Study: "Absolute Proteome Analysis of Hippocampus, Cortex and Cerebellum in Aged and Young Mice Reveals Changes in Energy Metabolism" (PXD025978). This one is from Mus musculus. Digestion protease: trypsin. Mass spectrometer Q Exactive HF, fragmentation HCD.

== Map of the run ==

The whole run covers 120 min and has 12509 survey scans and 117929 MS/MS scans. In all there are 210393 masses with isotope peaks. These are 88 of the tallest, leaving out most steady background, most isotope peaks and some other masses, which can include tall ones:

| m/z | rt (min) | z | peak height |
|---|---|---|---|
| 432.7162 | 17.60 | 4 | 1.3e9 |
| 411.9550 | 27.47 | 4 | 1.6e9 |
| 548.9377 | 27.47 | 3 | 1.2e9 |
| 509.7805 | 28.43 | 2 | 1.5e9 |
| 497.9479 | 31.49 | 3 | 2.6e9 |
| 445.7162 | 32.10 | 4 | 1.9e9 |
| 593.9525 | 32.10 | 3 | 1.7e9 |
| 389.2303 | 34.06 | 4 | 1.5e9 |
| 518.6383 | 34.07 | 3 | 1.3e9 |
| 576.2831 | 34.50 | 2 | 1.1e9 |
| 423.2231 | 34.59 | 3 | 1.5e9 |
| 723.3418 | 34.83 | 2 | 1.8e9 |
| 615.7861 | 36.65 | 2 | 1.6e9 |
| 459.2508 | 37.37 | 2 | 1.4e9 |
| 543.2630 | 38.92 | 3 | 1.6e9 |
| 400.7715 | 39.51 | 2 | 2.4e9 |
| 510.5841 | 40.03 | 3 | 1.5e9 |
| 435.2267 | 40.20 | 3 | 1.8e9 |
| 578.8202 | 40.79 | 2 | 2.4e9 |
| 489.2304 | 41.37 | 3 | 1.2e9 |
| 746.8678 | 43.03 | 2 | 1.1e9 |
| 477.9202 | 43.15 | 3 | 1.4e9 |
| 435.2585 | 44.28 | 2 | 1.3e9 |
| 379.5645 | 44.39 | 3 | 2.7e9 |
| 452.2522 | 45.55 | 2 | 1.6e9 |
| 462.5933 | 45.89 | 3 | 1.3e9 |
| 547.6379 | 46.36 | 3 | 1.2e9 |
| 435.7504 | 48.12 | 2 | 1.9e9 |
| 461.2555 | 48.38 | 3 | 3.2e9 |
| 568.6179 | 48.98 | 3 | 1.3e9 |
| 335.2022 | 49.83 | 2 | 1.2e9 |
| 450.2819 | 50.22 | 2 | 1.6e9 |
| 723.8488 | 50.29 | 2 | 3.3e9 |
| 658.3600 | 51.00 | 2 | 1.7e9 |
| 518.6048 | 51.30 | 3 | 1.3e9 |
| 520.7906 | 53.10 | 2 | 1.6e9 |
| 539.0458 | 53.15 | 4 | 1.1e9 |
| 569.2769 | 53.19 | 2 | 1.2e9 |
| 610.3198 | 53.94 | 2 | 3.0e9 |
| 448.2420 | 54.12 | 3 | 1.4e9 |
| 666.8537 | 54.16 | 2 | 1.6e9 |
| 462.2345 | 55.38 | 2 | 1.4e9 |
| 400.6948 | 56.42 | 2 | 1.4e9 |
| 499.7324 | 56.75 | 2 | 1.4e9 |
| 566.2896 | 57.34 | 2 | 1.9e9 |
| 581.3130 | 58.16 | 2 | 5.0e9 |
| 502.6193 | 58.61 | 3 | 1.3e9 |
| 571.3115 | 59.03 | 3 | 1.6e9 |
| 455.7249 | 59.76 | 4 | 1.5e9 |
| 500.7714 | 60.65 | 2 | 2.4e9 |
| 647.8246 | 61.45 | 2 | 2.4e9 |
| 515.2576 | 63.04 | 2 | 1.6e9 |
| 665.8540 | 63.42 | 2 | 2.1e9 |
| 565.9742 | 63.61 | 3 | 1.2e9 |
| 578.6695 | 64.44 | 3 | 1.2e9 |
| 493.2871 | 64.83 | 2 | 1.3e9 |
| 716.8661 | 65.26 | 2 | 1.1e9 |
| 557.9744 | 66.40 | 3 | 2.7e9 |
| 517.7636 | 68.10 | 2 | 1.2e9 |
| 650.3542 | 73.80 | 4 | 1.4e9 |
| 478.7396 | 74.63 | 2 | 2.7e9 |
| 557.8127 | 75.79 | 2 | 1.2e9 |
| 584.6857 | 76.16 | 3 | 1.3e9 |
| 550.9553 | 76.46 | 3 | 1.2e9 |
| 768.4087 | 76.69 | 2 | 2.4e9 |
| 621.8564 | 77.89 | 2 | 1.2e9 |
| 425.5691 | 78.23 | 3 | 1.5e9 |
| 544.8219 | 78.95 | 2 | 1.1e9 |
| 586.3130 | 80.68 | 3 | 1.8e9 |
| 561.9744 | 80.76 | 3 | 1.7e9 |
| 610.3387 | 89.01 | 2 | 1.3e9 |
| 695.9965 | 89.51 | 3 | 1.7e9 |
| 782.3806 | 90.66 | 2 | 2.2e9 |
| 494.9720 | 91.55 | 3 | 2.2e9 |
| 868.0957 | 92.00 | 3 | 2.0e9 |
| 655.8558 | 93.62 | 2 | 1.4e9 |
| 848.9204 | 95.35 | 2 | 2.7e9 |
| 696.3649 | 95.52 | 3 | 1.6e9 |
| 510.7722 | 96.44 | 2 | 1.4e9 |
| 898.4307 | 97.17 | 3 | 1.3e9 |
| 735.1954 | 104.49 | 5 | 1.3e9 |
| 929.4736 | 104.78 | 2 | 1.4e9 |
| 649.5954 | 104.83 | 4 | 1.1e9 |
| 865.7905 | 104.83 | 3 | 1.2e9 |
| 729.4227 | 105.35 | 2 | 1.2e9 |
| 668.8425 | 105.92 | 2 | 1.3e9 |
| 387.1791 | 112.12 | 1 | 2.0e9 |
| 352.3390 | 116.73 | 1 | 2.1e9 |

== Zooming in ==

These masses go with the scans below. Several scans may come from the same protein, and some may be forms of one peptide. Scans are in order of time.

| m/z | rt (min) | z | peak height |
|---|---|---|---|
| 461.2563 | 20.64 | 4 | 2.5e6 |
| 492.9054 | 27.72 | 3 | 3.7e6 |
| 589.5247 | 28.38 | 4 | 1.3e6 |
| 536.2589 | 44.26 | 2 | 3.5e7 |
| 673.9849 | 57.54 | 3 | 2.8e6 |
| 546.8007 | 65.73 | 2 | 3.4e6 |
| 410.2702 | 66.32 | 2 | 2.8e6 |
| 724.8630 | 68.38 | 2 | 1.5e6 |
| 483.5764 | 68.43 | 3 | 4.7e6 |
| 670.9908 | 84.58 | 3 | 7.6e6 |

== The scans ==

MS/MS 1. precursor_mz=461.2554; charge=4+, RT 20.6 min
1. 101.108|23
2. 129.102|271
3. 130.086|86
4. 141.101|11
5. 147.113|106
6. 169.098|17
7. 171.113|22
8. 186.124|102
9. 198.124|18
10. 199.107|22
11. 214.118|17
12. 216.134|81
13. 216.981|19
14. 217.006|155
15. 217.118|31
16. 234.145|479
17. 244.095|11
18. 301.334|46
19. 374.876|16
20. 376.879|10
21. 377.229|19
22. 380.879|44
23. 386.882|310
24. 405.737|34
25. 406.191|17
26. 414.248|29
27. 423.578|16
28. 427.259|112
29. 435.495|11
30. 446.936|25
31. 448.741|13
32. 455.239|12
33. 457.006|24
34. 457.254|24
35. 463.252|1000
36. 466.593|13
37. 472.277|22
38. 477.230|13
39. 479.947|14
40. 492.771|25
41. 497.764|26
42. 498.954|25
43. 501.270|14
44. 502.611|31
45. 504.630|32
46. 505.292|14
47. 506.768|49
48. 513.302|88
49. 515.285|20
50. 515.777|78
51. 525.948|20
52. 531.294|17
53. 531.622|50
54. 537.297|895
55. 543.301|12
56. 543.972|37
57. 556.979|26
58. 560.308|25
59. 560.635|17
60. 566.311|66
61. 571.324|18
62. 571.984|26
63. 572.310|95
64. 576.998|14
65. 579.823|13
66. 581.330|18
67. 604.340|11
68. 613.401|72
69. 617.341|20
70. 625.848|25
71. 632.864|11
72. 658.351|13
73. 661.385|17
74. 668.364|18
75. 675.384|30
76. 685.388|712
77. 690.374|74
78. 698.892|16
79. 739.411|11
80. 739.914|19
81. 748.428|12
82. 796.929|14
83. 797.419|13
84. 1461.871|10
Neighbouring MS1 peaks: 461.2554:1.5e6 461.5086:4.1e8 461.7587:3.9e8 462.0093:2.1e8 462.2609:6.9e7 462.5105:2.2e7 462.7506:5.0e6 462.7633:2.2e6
Assignments: nothing assigned
Potential peptides: unknown

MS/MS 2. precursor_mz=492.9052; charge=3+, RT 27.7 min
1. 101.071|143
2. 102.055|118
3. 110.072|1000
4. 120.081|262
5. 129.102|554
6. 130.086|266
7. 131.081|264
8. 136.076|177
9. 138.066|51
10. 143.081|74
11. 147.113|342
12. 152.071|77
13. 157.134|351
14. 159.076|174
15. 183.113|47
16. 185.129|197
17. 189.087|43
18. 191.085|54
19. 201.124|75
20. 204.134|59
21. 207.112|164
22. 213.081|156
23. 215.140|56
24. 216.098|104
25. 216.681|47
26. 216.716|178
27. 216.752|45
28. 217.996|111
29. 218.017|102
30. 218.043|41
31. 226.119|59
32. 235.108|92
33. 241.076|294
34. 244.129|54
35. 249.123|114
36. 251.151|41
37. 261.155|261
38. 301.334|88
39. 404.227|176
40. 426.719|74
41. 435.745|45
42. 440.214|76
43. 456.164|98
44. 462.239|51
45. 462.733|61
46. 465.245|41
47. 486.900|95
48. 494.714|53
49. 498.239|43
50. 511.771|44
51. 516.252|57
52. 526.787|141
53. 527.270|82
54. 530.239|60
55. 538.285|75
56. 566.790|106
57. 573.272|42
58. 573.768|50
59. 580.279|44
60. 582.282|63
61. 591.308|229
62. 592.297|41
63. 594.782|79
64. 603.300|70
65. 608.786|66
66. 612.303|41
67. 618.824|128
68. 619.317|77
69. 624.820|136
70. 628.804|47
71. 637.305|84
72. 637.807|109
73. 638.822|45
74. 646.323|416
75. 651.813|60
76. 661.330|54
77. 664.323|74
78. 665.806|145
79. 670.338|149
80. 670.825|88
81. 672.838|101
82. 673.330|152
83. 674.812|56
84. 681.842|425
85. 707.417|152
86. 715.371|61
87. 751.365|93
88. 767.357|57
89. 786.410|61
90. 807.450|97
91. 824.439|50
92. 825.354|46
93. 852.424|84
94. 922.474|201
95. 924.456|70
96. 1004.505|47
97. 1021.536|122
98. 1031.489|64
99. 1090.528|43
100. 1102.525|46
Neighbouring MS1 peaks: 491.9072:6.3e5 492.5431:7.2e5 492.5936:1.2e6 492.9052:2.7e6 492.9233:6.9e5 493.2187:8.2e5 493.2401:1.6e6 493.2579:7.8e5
Assignments:
* 147.113 = y1 +K
* 204.134 = y2 +G
* 261.155 = y3 +G
* 131.081 = y3++
* 465.245 = y5 +GF
* 807.450 = y8 +SVR
* 404.227 = y8++
* 922.474 = y9 +D
* 1021.536 = y10 +V
* 618.824 = y12++ +SQ
* 241.076 = b2 +HC
* 456.164 = b4 +SQ
* 608.786 = b11++
* 665.806 = b13++ +GG
* 129.102 = y1-H2O
* 130.086 = y1-NH3
* 244.129 = y3-NH3
* 1004.505 = y10-NH3
* 566.790 = y11-NH3++
* 661.330 = y13-H2O++
* 213.081 = a2
* 486.900 = precursor-H2O+++
* 101.071 = imm Q
* 110.072 = imm H
* 120.081 = imm F
Potential peptides:
#1 HCSQVDSVRGFGGK: confident

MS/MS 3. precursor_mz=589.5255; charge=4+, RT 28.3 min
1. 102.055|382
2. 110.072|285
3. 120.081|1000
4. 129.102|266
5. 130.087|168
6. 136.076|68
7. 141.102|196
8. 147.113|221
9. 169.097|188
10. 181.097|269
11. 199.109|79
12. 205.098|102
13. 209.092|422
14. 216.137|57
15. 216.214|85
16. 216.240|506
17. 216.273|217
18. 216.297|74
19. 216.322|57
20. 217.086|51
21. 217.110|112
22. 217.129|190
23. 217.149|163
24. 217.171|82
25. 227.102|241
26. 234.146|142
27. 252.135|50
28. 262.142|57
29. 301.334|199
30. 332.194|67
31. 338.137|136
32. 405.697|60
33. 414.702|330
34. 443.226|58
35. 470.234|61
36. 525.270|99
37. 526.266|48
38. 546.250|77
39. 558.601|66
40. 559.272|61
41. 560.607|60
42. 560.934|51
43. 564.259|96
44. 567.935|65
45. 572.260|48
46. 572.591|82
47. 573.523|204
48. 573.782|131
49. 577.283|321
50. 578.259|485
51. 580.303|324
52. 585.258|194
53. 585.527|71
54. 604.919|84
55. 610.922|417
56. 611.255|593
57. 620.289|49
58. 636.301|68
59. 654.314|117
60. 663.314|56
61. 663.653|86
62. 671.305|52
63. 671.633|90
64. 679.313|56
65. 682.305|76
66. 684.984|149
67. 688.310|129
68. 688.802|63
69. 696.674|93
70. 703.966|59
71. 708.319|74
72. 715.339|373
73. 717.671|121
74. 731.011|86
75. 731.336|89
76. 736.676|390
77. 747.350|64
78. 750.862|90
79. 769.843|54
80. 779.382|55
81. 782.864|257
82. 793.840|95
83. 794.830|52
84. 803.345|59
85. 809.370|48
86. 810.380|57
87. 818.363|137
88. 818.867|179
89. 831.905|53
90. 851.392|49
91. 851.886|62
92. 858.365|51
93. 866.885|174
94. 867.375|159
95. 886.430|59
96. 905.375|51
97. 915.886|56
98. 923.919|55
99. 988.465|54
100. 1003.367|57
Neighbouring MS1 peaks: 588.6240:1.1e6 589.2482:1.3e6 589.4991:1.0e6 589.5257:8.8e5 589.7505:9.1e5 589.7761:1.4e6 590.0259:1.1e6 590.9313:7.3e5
Assignments:
* 147.113 = y1 +K
* 234.146 = y2 +S
* 525.270 = y4 +YQ
* 654.314 = y5 +E
* 560.607 = y14+++
* 717.671 = y18+++
* 736.676 = y19+++ +G
* 205.098 = b2 +FG
* 782.864 = b14++
* 851.392 = b15++ +H
* 567.935 = b15+++
* 129.102 = y1-H2O
* 130.087 = y1-NH3
* 216.137 = y2-H2O
* 636.301 = y5-H2O
* 102.055 = imm E
* 110.072 = imm H
* 120.081 = imm F
* 136.076 = imm Y
* 851.886 = b15++ 13C
Potential peptides:
#1 FGVEQDRM[+15.9949]DRSAVGHEYQSK: probable

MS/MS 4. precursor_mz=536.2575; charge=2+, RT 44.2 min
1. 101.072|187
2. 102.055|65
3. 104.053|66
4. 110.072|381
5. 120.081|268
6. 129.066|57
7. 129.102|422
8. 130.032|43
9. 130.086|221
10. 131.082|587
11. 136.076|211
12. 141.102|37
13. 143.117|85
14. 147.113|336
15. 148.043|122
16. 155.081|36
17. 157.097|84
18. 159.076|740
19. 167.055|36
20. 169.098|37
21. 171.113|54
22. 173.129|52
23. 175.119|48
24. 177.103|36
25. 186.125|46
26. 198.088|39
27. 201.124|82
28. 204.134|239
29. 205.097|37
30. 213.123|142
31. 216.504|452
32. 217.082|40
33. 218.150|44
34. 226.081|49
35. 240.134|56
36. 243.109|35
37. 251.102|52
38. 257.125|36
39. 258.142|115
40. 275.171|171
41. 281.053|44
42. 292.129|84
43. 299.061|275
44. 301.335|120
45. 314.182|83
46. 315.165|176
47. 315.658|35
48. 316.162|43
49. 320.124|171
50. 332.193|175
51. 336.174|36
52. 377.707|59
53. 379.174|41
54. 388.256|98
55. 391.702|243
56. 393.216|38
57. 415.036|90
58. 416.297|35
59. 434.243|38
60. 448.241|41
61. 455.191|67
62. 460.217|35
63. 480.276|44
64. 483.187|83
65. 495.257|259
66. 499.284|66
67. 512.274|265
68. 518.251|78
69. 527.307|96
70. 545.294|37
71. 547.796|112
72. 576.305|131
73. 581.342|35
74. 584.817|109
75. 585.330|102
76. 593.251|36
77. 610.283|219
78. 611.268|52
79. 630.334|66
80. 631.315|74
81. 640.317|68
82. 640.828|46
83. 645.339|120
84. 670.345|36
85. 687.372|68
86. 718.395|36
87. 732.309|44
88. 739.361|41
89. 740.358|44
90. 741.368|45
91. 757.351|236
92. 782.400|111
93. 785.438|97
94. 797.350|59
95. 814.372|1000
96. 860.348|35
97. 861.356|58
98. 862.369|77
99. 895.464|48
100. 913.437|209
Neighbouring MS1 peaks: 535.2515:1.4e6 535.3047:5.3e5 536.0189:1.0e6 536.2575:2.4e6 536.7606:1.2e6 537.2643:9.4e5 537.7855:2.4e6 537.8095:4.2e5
Assignments:
* 147.113 = y1 +K
* 204.134 = y2 +G
* 332.193 = y3 +Q
* 495.257 = y4 +Y
* 610.283 = y5 +D
* 757.351 = y6 +F
* 814.372 = y7 +G
* 913.437 = y8 +V
* 159.076 = b2 +SA
* 258.142 = b3 +V
* 315.165 = b4 +G
* 129.102 = y1-H2O
* 130.086 = y1-NH3
* 186.125 = y2-H2O
* 314.182 = y3-H2O
* 593.251 = y5-NH3
* 797.350 = y7-NH3
* 240.134 = b3-H2O
* 131.082 = a2
* 143.117 = internal AV-CO
* 157.097 = internal VG
* 171.113 = internal AV
* 177.103 = internal GF-CO
* 205.097 = internal GF
* 292.129 = internal YQ
* 320.124 = internal GFD
* 483.187 = internal GFDY
* 101.072 = imm Q
* 120.081 = imm F
* 136.076 = imm Y
Potential peptides:
#1 SAVGFDYQGK: confident

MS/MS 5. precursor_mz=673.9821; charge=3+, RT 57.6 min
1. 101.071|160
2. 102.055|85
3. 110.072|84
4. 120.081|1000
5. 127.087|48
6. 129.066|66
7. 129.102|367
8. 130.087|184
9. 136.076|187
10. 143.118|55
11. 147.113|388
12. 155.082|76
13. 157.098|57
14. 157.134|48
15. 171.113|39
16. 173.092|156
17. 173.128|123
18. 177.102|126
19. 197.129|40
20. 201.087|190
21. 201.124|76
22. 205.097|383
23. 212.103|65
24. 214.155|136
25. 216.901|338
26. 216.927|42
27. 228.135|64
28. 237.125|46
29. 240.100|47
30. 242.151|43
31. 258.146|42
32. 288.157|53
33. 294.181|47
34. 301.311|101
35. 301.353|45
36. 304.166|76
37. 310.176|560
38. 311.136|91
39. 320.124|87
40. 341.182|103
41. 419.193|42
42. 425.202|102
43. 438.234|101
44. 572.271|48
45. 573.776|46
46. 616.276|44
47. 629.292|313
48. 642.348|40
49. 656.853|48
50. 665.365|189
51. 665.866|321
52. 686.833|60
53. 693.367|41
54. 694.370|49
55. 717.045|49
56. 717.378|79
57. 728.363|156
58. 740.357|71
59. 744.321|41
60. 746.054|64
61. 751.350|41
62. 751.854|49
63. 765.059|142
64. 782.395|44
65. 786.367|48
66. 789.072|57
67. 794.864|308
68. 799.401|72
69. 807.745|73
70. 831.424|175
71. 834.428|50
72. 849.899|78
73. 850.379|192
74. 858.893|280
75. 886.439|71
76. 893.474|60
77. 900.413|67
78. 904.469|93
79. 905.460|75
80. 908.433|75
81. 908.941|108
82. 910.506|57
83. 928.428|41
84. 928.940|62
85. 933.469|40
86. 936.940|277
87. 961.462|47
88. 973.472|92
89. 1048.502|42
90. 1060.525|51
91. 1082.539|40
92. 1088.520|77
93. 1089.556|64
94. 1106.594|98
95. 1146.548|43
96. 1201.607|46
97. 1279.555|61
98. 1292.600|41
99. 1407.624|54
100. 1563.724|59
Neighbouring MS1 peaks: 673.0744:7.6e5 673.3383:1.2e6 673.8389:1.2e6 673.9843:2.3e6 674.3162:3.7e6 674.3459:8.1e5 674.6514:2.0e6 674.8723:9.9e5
Assignments:
* 147.113 = y1 +K
* 310.176 = y2 +Y
* 425.202 = y3 +D
* 572.271 = y4 +F
* 629.292 = y5 +G
* 728.363 = y6 +V
* 799.401 = y7 +A
* 886.439 = y8 +S
* 973.472 = y9 +S
* 686.833 = y12++ +RQD
* 751.350 = y13++ +E
* 794.864 = y14++ +S
* 858.893 = y15++ +Q
* 908.433 = y16++ +V
* 936.940 = y17++ +G
* 205.097 = b2 +FG
* 304.166 = b3 +V
* 1292.600 = b12
* 129.102 = y1-H2O
* 130.087 = y1-NH3
* 849.899 = y15-H2O++
* 850.379 = y15-NH3++
* 928.428 = b17-H2O++
* 177.102 = a2
* 143.118 = internal AV-CO
* 157.098 = internal GV
* 171.113 = internal AV
* 228.135 = internal VQ
* 258.146 = internal SAV
* 320.124 = internal GFD
* 419.193 = internal VGFD
* 101.071 = imm Q
* 102.055 = imm E
* 120.081 = imm F
* 136.076 = imm Y
* 751.854 = y13++ 13C
* 908.941 = y16++ 13C
Potential peptides:
#1 FGVQSERQDSSAVGFDYK: confident

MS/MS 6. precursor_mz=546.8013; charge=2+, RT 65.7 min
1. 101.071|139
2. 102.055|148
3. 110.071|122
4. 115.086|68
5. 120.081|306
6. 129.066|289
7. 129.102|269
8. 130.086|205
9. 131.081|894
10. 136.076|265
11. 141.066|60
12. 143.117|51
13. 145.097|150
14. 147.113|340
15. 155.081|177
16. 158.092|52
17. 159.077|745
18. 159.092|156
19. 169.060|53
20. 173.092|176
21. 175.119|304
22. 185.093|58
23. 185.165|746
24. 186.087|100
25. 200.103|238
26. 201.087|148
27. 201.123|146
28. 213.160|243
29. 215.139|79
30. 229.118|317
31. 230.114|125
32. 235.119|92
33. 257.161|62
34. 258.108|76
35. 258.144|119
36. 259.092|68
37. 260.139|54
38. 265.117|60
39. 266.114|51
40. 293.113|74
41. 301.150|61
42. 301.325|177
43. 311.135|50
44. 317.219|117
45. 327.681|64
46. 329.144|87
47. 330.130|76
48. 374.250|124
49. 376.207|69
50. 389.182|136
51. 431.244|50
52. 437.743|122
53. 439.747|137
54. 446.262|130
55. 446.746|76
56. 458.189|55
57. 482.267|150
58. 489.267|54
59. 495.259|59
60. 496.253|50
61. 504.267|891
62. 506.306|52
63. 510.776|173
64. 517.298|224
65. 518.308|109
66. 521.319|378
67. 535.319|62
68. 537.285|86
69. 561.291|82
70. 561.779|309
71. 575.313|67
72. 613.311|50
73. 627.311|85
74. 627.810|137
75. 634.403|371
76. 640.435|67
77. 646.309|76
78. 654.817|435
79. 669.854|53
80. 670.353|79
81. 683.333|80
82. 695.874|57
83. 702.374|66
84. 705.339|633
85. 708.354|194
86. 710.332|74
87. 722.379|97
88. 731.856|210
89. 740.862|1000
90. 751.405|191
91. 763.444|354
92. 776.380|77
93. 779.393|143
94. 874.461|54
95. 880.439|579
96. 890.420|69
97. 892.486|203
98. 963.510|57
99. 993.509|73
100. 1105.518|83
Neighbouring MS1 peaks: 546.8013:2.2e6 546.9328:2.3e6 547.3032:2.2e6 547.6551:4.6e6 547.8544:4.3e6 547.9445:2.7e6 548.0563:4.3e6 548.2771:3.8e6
Assignments:
* 147.113 = y1 +K
* 763.444 = y6
* 993.509 = y8 +ET
* 229.118 = b2 +VE
* 705.339 = b6
* 129.102 = y1-H2O
* 130.086 = y1-NH3
* 201.123 = a2
* 101.071 = imm Q
* 102.055 = imm E
* 120.081 = imm F
Potential peptides:
#1 VETDFIQLK: likely
#2 SLEELFQVK: unlikely
Another sequence also explains some of the peaks.

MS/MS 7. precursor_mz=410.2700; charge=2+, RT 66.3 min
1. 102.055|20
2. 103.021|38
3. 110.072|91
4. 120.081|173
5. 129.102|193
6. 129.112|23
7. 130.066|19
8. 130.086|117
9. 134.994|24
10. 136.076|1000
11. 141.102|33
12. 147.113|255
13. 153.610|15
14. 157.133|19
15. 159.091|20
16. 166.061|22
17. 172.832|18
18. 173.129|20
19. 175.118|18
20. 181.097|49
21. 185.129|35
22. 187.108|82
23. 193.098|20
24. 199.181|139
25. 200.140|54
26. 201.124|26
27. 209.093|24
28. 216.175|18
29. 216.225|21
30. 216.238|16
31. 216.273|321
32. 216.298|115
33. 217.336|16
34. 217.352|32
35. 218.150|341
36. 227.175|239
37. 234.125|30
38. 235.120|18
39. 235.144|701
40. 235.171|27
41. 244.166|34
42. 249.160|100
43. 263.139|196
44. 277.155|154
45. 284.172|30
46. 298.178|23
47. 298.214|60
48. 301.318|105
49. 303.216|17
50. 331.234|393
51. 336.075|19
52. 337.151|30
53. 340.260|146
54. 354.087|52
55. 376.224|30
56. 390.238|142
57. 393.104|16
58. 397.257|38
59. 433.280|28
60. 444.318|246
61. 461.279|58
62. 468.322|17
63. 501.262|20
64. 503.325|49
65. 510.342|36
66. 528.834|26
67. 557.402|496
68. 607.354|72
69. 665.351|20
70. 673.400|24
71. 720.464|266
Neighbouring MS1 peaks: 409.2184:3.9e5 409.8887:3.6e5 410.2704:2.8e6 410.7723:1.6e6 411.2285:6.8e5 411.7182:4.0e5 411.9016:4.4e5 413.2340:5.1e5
Assignments:
* 147.113 = y1 +K
* 218.150 = y2 +A
* 331.234 = y3 +L
* 444.318 = y4 +I
* 557.402 = y5 +I
* 720.464 = y6 +Y
* 263.139 = b2 +VY
* 376.224 = b3 +I
* 129.102 = y1-H2O
* 130.086 = y1-NH3
* 200.140 = y2-H2O
* 201.124 = y2-NH3
* 235.144 = a2
* 157.133 = internal LA-CO
* 185.129 = internal LA
* 199.181 = internal II-CO
* 227.175 = internal II
* 249.160 = internal YI-CO
* 277.155 = internal YI
* 298.214 = internal ILA
* 340.260 = internal IIL
* 390.238 = internal YII
* 503.325 = internal YIIL
* 136.076 = imm Y
Potential peptides:
#1 VYIILAK: probable

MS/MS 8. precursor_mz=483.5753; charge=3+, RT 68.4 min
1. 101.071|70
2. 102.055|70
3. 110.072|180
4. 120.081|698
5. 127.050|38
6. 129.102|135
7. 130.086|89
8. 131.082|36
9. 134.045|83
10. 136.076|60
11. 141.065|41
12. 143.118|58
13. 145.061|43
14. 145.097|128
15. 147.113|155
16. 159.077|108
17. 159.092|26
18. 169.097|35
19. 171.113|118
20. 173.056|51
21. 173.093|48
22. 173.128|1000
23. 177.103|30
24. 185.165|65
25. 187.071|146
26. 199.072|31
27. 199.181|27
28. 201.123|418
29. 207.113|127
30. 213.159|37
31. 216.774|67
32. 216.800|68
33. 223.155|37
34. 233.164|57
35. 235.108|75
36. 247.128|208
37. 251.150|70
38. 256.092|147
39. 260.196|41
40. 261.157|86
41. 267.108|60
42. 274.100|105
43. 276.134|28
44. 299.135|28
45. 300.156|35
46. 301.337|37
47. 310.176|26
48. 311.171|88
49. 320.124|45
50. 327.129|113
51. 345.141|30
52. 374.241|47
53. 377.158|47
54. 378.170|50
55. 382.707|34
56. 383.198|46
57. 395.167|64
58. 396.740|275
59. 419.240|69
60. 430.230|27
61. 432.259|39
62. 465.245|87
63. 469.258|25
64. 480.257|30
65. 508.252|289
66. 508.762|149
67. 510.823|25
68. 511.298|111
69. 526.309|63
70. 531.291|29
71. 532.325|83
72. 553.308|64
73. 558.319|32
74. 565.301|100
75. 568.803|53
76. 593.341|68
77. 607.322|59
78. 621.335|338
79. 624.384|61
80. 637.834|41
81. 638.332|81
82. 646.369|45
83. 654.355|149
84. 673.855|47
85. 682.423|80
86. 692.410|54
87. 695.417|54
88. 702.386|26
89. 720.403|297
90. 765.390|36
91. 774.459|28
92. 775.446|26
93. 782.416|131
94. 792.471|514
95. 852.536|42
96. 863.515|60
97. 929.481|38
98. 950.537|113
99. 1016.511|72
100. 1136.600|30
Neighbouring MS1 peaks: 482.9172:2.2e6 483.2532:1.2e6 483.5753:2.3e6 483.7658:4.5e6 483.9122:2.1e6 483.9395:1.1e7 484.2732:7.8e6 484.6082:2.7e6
Assignments:
* 147.113 = y1 +K
* 310.176 = y2 +Y
* 553.308 = y4 +SR
* 654.355 = y5 +T
* 782.416 = y6 +Q
* 929.481 = y7 +F
* 465.245 = y7++
* 1016.511 = y8 +S
* 508.762 = y8++
* 565.301 = y9++ +L
* 173.056 = b2 +DG
* 320.124 = b3 +F
* 129.102 = y1-H2O
* 130.086 = y1-NH3
* 765.390 = y6-NH3
* 382.707 = y6-H2O++
* 383.198 = y6-NH3++
* 145.061 = a2
* 508.252 = internal TSRY
* 101.071 = imm Q
* 120.081 = imm F
* 136.076 = imm Y
Potential peptides:
#1 DGFLSFQTSRYK: confident
Likely also present: SLLGESAPALHLNK, charge 3, m/z 483.94; its peaks: b2 201.123, y2 261.157, y3 374.241, y4 511.298, y5 624.384, y6 695.417, y7 792.471, y8 863.515, y9 950.537, y11 1136.600

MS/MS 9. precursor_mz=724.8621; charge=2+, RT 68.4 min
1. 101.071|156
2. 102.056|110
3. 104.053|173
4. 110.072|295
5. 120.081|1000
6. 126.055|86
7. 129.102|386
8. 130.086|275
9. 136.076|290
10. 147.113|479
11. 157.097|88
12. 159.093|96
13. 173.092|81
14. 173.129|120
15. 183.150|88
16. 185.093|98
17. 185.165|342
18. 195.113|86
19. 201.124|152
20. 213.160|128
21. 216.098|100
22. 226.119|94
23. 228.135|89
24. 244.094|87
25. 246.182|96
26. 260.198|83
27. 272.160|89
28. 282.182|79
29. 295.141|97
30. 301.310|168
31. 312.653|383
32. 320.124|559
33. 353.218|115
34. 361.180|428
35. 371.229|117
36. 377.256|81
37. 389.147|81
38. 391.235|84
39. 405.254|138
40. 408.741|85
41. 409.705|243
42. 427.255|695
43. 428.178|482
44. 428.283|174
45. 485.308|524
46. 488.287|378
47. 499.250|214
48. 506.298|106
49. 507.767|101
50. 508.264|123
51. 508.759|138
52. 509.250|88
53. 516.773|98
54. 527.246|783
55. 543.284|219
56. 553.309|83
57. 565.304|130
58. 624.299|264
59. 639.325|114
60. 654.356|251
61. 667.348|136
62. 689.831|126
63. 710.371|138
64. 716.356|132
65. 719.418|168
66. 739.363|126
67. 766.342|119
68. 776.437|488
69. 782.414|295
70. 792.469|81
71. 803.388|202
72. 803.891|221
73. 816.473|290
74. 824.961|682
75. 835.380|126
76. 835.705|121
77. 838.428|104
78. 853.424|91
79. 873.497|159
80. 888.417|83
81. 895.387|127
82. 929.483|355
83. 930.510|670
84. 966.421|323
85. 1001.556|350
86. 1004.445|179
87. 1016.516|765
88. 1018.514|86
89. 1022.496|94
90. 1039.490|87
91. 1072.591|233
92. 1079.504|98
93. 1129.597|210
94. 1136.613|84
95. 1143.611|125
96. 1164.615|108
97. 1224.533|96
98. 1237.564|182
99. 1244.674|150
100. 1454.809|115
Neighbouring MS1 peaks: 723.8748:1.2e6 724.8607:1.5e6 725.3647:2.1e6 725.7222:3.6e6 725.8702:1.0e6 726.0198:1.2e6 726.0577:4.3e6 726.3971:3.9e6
The same neutral mass as scan 8, at another charge and at about the same time. The peaks in common include scan 8's y1, y4, y5, y6, y7, y8, y8++ and y9++.
Assignments:
* 147.113 = y1 +K
* 553.309 = y4 +SRY
* 654.356 = y5 +T
* 782.414 = y6 +Q
* 929.483 = y7 +F
* 1016.516 = y8 +S
* 508.759 = y8++
* 1129.597 = y9 +L
* 565.304 = y9++
* 667.348 = y11++ +GF
* 320.124 = b3 +DGF
* 129.102 = y1-H2O
* 130.086 = y1-NH3
* 966.421 = b9-NH3
* 101.071 = imm Q
* 120.081 = imm F
* 136.076 = imm Y
Potential peptides:
#1 DGFLSFQTSRYK: confident

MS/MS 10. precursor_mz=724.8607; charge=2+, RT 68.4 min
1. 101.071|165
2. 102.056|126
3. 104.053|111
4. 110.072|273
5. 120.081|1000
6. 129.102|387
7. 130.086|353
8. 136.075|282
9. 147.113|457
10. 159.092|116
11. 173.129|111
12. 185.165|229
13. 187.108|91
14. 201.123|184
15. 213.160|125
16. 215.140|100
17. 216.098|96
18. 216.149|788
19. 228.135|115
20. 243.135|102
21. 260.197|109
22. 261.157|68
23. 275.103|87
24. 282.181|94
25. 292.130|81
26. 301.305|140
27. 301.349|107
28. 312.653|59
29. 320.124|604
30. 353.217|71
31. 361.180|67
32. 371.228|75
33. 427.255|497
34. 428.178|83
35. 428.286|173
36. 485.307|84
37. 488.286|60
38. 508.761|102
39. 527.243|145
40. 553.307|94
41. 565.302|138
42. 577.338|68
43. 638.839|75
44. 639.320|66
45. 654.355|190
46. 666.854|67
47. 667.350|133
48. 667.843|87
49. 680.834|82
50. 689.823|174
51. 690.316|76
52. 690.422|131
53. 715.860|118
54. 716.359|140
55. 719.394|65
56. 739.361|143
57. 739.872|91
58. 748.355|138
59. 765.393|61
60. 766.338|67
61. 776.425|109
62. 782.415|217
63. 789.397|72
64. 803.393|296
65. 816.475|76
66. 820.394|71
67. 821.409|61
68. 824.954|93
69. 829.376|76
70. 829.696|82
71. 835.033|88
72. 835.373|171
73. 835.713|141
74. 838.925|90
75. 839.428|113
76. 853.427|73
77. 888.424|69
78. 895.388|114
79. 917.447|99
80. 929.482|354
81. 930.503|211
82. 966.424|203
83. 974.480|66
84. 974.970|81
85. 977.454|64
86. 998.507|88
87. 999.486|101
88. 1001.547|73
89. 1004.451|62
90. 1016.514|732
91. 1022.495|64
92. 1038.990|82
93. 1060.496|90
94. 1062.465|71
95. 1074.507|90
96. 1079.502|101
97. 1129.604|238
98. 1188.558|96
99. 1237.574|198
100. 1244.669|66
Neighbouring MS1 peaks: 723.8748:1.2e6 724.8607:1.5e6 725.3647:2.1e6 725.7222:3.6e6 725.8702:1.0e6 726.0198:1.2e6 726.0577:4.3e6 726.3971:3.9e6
Same neutral mass as scan 8, in a different charge state and at about the same time. Recurring here: scan 8's y1, y4, y5, y6, y7, y8, y8++ and y9++.
Assignments:
* 147.113 = y1 +K
* 553.307 = y4 +SRY
* 654.355 = y5 +T
* 782.415 = y6 +Q
* 929.482 = y7 +F
* 1016.514 = y8 +S
* 508.761 = y8++
* 1129.604 = y9 +L
* 565.302 = y9++
* 638.839 = y10++ +F
* 667.350 = y11++ +G
* 320.124 = b3 +DGF
* 129.102 = y1-H2O
* 130.086 = y1-NH3
* 765.393 = y6-NH3
* 998.507 = y8-H2O
* 999.486 = y8-NH3
* 966.424 = b9-NH3
* 292.130 = a3
* 715.860 = precursor-H2O++
* 101.071 = imm Q
* 120.081 = imm F
* 136.075 = imm Y
* 716.359 = precursor-H2O++ 13C
Potential peptides:
#1 DGFLSFQTSRYK: confident

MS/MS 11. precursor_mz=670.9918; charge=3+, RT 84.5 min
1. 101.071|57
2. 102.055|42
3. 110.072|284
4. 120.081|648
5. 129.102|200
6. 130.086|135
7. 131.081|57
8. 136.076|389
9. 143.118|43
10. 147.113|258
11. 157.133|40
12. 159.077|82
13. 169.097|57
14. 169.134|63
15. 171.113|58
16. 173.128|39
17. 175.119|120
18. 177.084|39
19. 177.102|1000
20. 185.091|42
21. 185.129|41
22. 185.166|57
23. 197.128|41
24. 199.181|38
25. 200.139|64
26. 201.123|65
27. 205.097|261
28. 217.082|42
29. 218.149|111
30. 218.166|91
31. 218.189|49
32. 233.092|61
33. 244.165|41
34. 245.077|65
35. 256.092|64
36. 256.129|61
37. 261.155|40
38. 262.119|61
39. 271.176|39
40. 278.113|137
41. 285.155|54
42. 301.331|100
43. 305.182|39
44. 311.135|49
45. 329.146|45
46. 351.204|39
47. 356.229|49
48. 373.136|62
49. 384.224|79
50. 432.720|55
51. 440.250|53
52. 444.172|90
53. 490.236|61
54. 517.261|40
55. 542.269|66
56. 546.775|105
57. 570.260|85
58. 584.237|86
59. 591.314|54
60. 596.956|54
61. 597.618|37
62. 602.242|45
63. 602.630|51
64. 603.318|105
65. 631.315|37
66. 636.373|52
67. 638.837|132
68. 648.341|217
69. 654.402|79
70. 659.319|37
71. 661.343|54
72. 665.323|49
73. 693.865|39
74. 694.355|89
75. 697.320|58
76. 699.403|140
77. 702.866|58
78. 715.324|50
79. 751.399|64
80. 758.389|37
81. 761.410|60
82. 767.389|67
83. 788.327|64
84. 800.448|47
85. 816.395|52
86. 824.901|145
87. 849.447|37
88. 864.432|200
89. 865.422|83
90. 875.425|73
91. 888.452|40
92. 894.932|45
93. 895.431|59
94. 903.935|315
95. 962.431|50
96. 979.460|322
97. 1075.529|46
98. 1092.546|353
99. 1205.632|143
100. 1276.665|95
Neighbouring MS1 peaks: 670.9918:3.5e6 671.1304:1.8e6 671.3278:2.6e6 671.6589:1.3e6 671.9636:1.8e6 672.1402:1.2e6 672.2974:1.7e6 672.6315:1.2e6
Assignments:
* 147.113 = y1 +K
* 261.155 = y2 +N
* 131.081 = y2++
* 648.341 = y6
* 864.432 = y8 +CL
* 432.720 = y8++
* 979.460 = y9 +D
* 490.236 = y9++
* 1092.546 = y10 +I
* 546.775 = y10++
* 1205.632 = y11 +I
* 603.318 = y11++
* 1276.665 = y12 +A
* 638.837 = y12++
* 702.866 = y13++ +Q
* 767.389 = y14++ +E
* 824.901 = y15++ +D
* 875.425 = y16++ +T
* 903.935 = y17++ +G
* 205.097 = b2 +GF
* 262.119 = b3 +G
* 129.102 = y1-H2O
* 130.086 = y1-NH3
* 631.315 = y6-NH3
* 962.431 = y9-NH3
* 693.865 = y13-H2O++
* 694.355 = y13-NH3++
* 758.389 = y14-H2O++
* 816.395 = y15-NH3++
* 894.932 = y17-H2O++
* 788.327 = b8-H2O
* 177.102 = a2
* 143.118 = internal LG-CO
* 157.133 = internal AI-CO
* 159.077 = internal GT
* 171.113 = internal LG
* 185.129 = internal AI
* 217.082 = internal TD
* 245.077 = internal DE
* 311.135 = internal EQA-H2O
* 329.146 = internal EQA
* 373.136 = internal DEQ
* 444.172 = internal DEQA
* 101.071 = imm Q
* 102.055 = imm E
* 120.081 = imm F
* 895.431 = y17-H2O++ 13C
Potential peptides:
#1 GFGTDEQAIIDCLGSRSNK: confident

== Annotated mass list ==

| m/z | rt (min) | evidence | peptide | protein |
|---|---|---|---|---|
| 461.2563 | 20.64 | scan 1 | unassigned | - |
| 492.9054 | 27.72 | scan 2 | HCSQVDSVRGFGGK | Cttn |
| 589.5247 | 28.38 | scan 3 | FGVEQDRM[+15.9949]DRSAVGHEYQSK | Cttn |
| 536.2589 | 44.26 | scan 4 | SAVGFDYQGK | Cttn |
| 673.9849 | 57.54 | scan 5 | FGVQSERQDSSAVGFDYK | Cttn |
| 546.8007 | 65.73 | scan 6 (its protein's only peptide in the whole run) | VETDFIQLK (uncertain) | Tasp1, if the peptide is right (rests on one peptide) |
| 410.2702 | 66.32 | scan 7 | VYIILAK | - |
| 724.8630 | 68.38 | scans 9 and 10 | DGFLSFQTSRYK | Trappc1 |
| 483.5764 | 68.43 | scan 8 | DGFLSFQTSRYK | Trappc1 |
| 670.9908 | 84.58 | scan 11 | GFGTDEQAIIDCLGSRSNK | Anxa11 |

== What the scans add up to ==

- Scans 2, 3, 4 and 5: 4 peptides of Src substrate cortactin (Cttn, Q60598). These scans cover residues 88-107, 111-124, 172-181 and 273-290 of its 546 residues.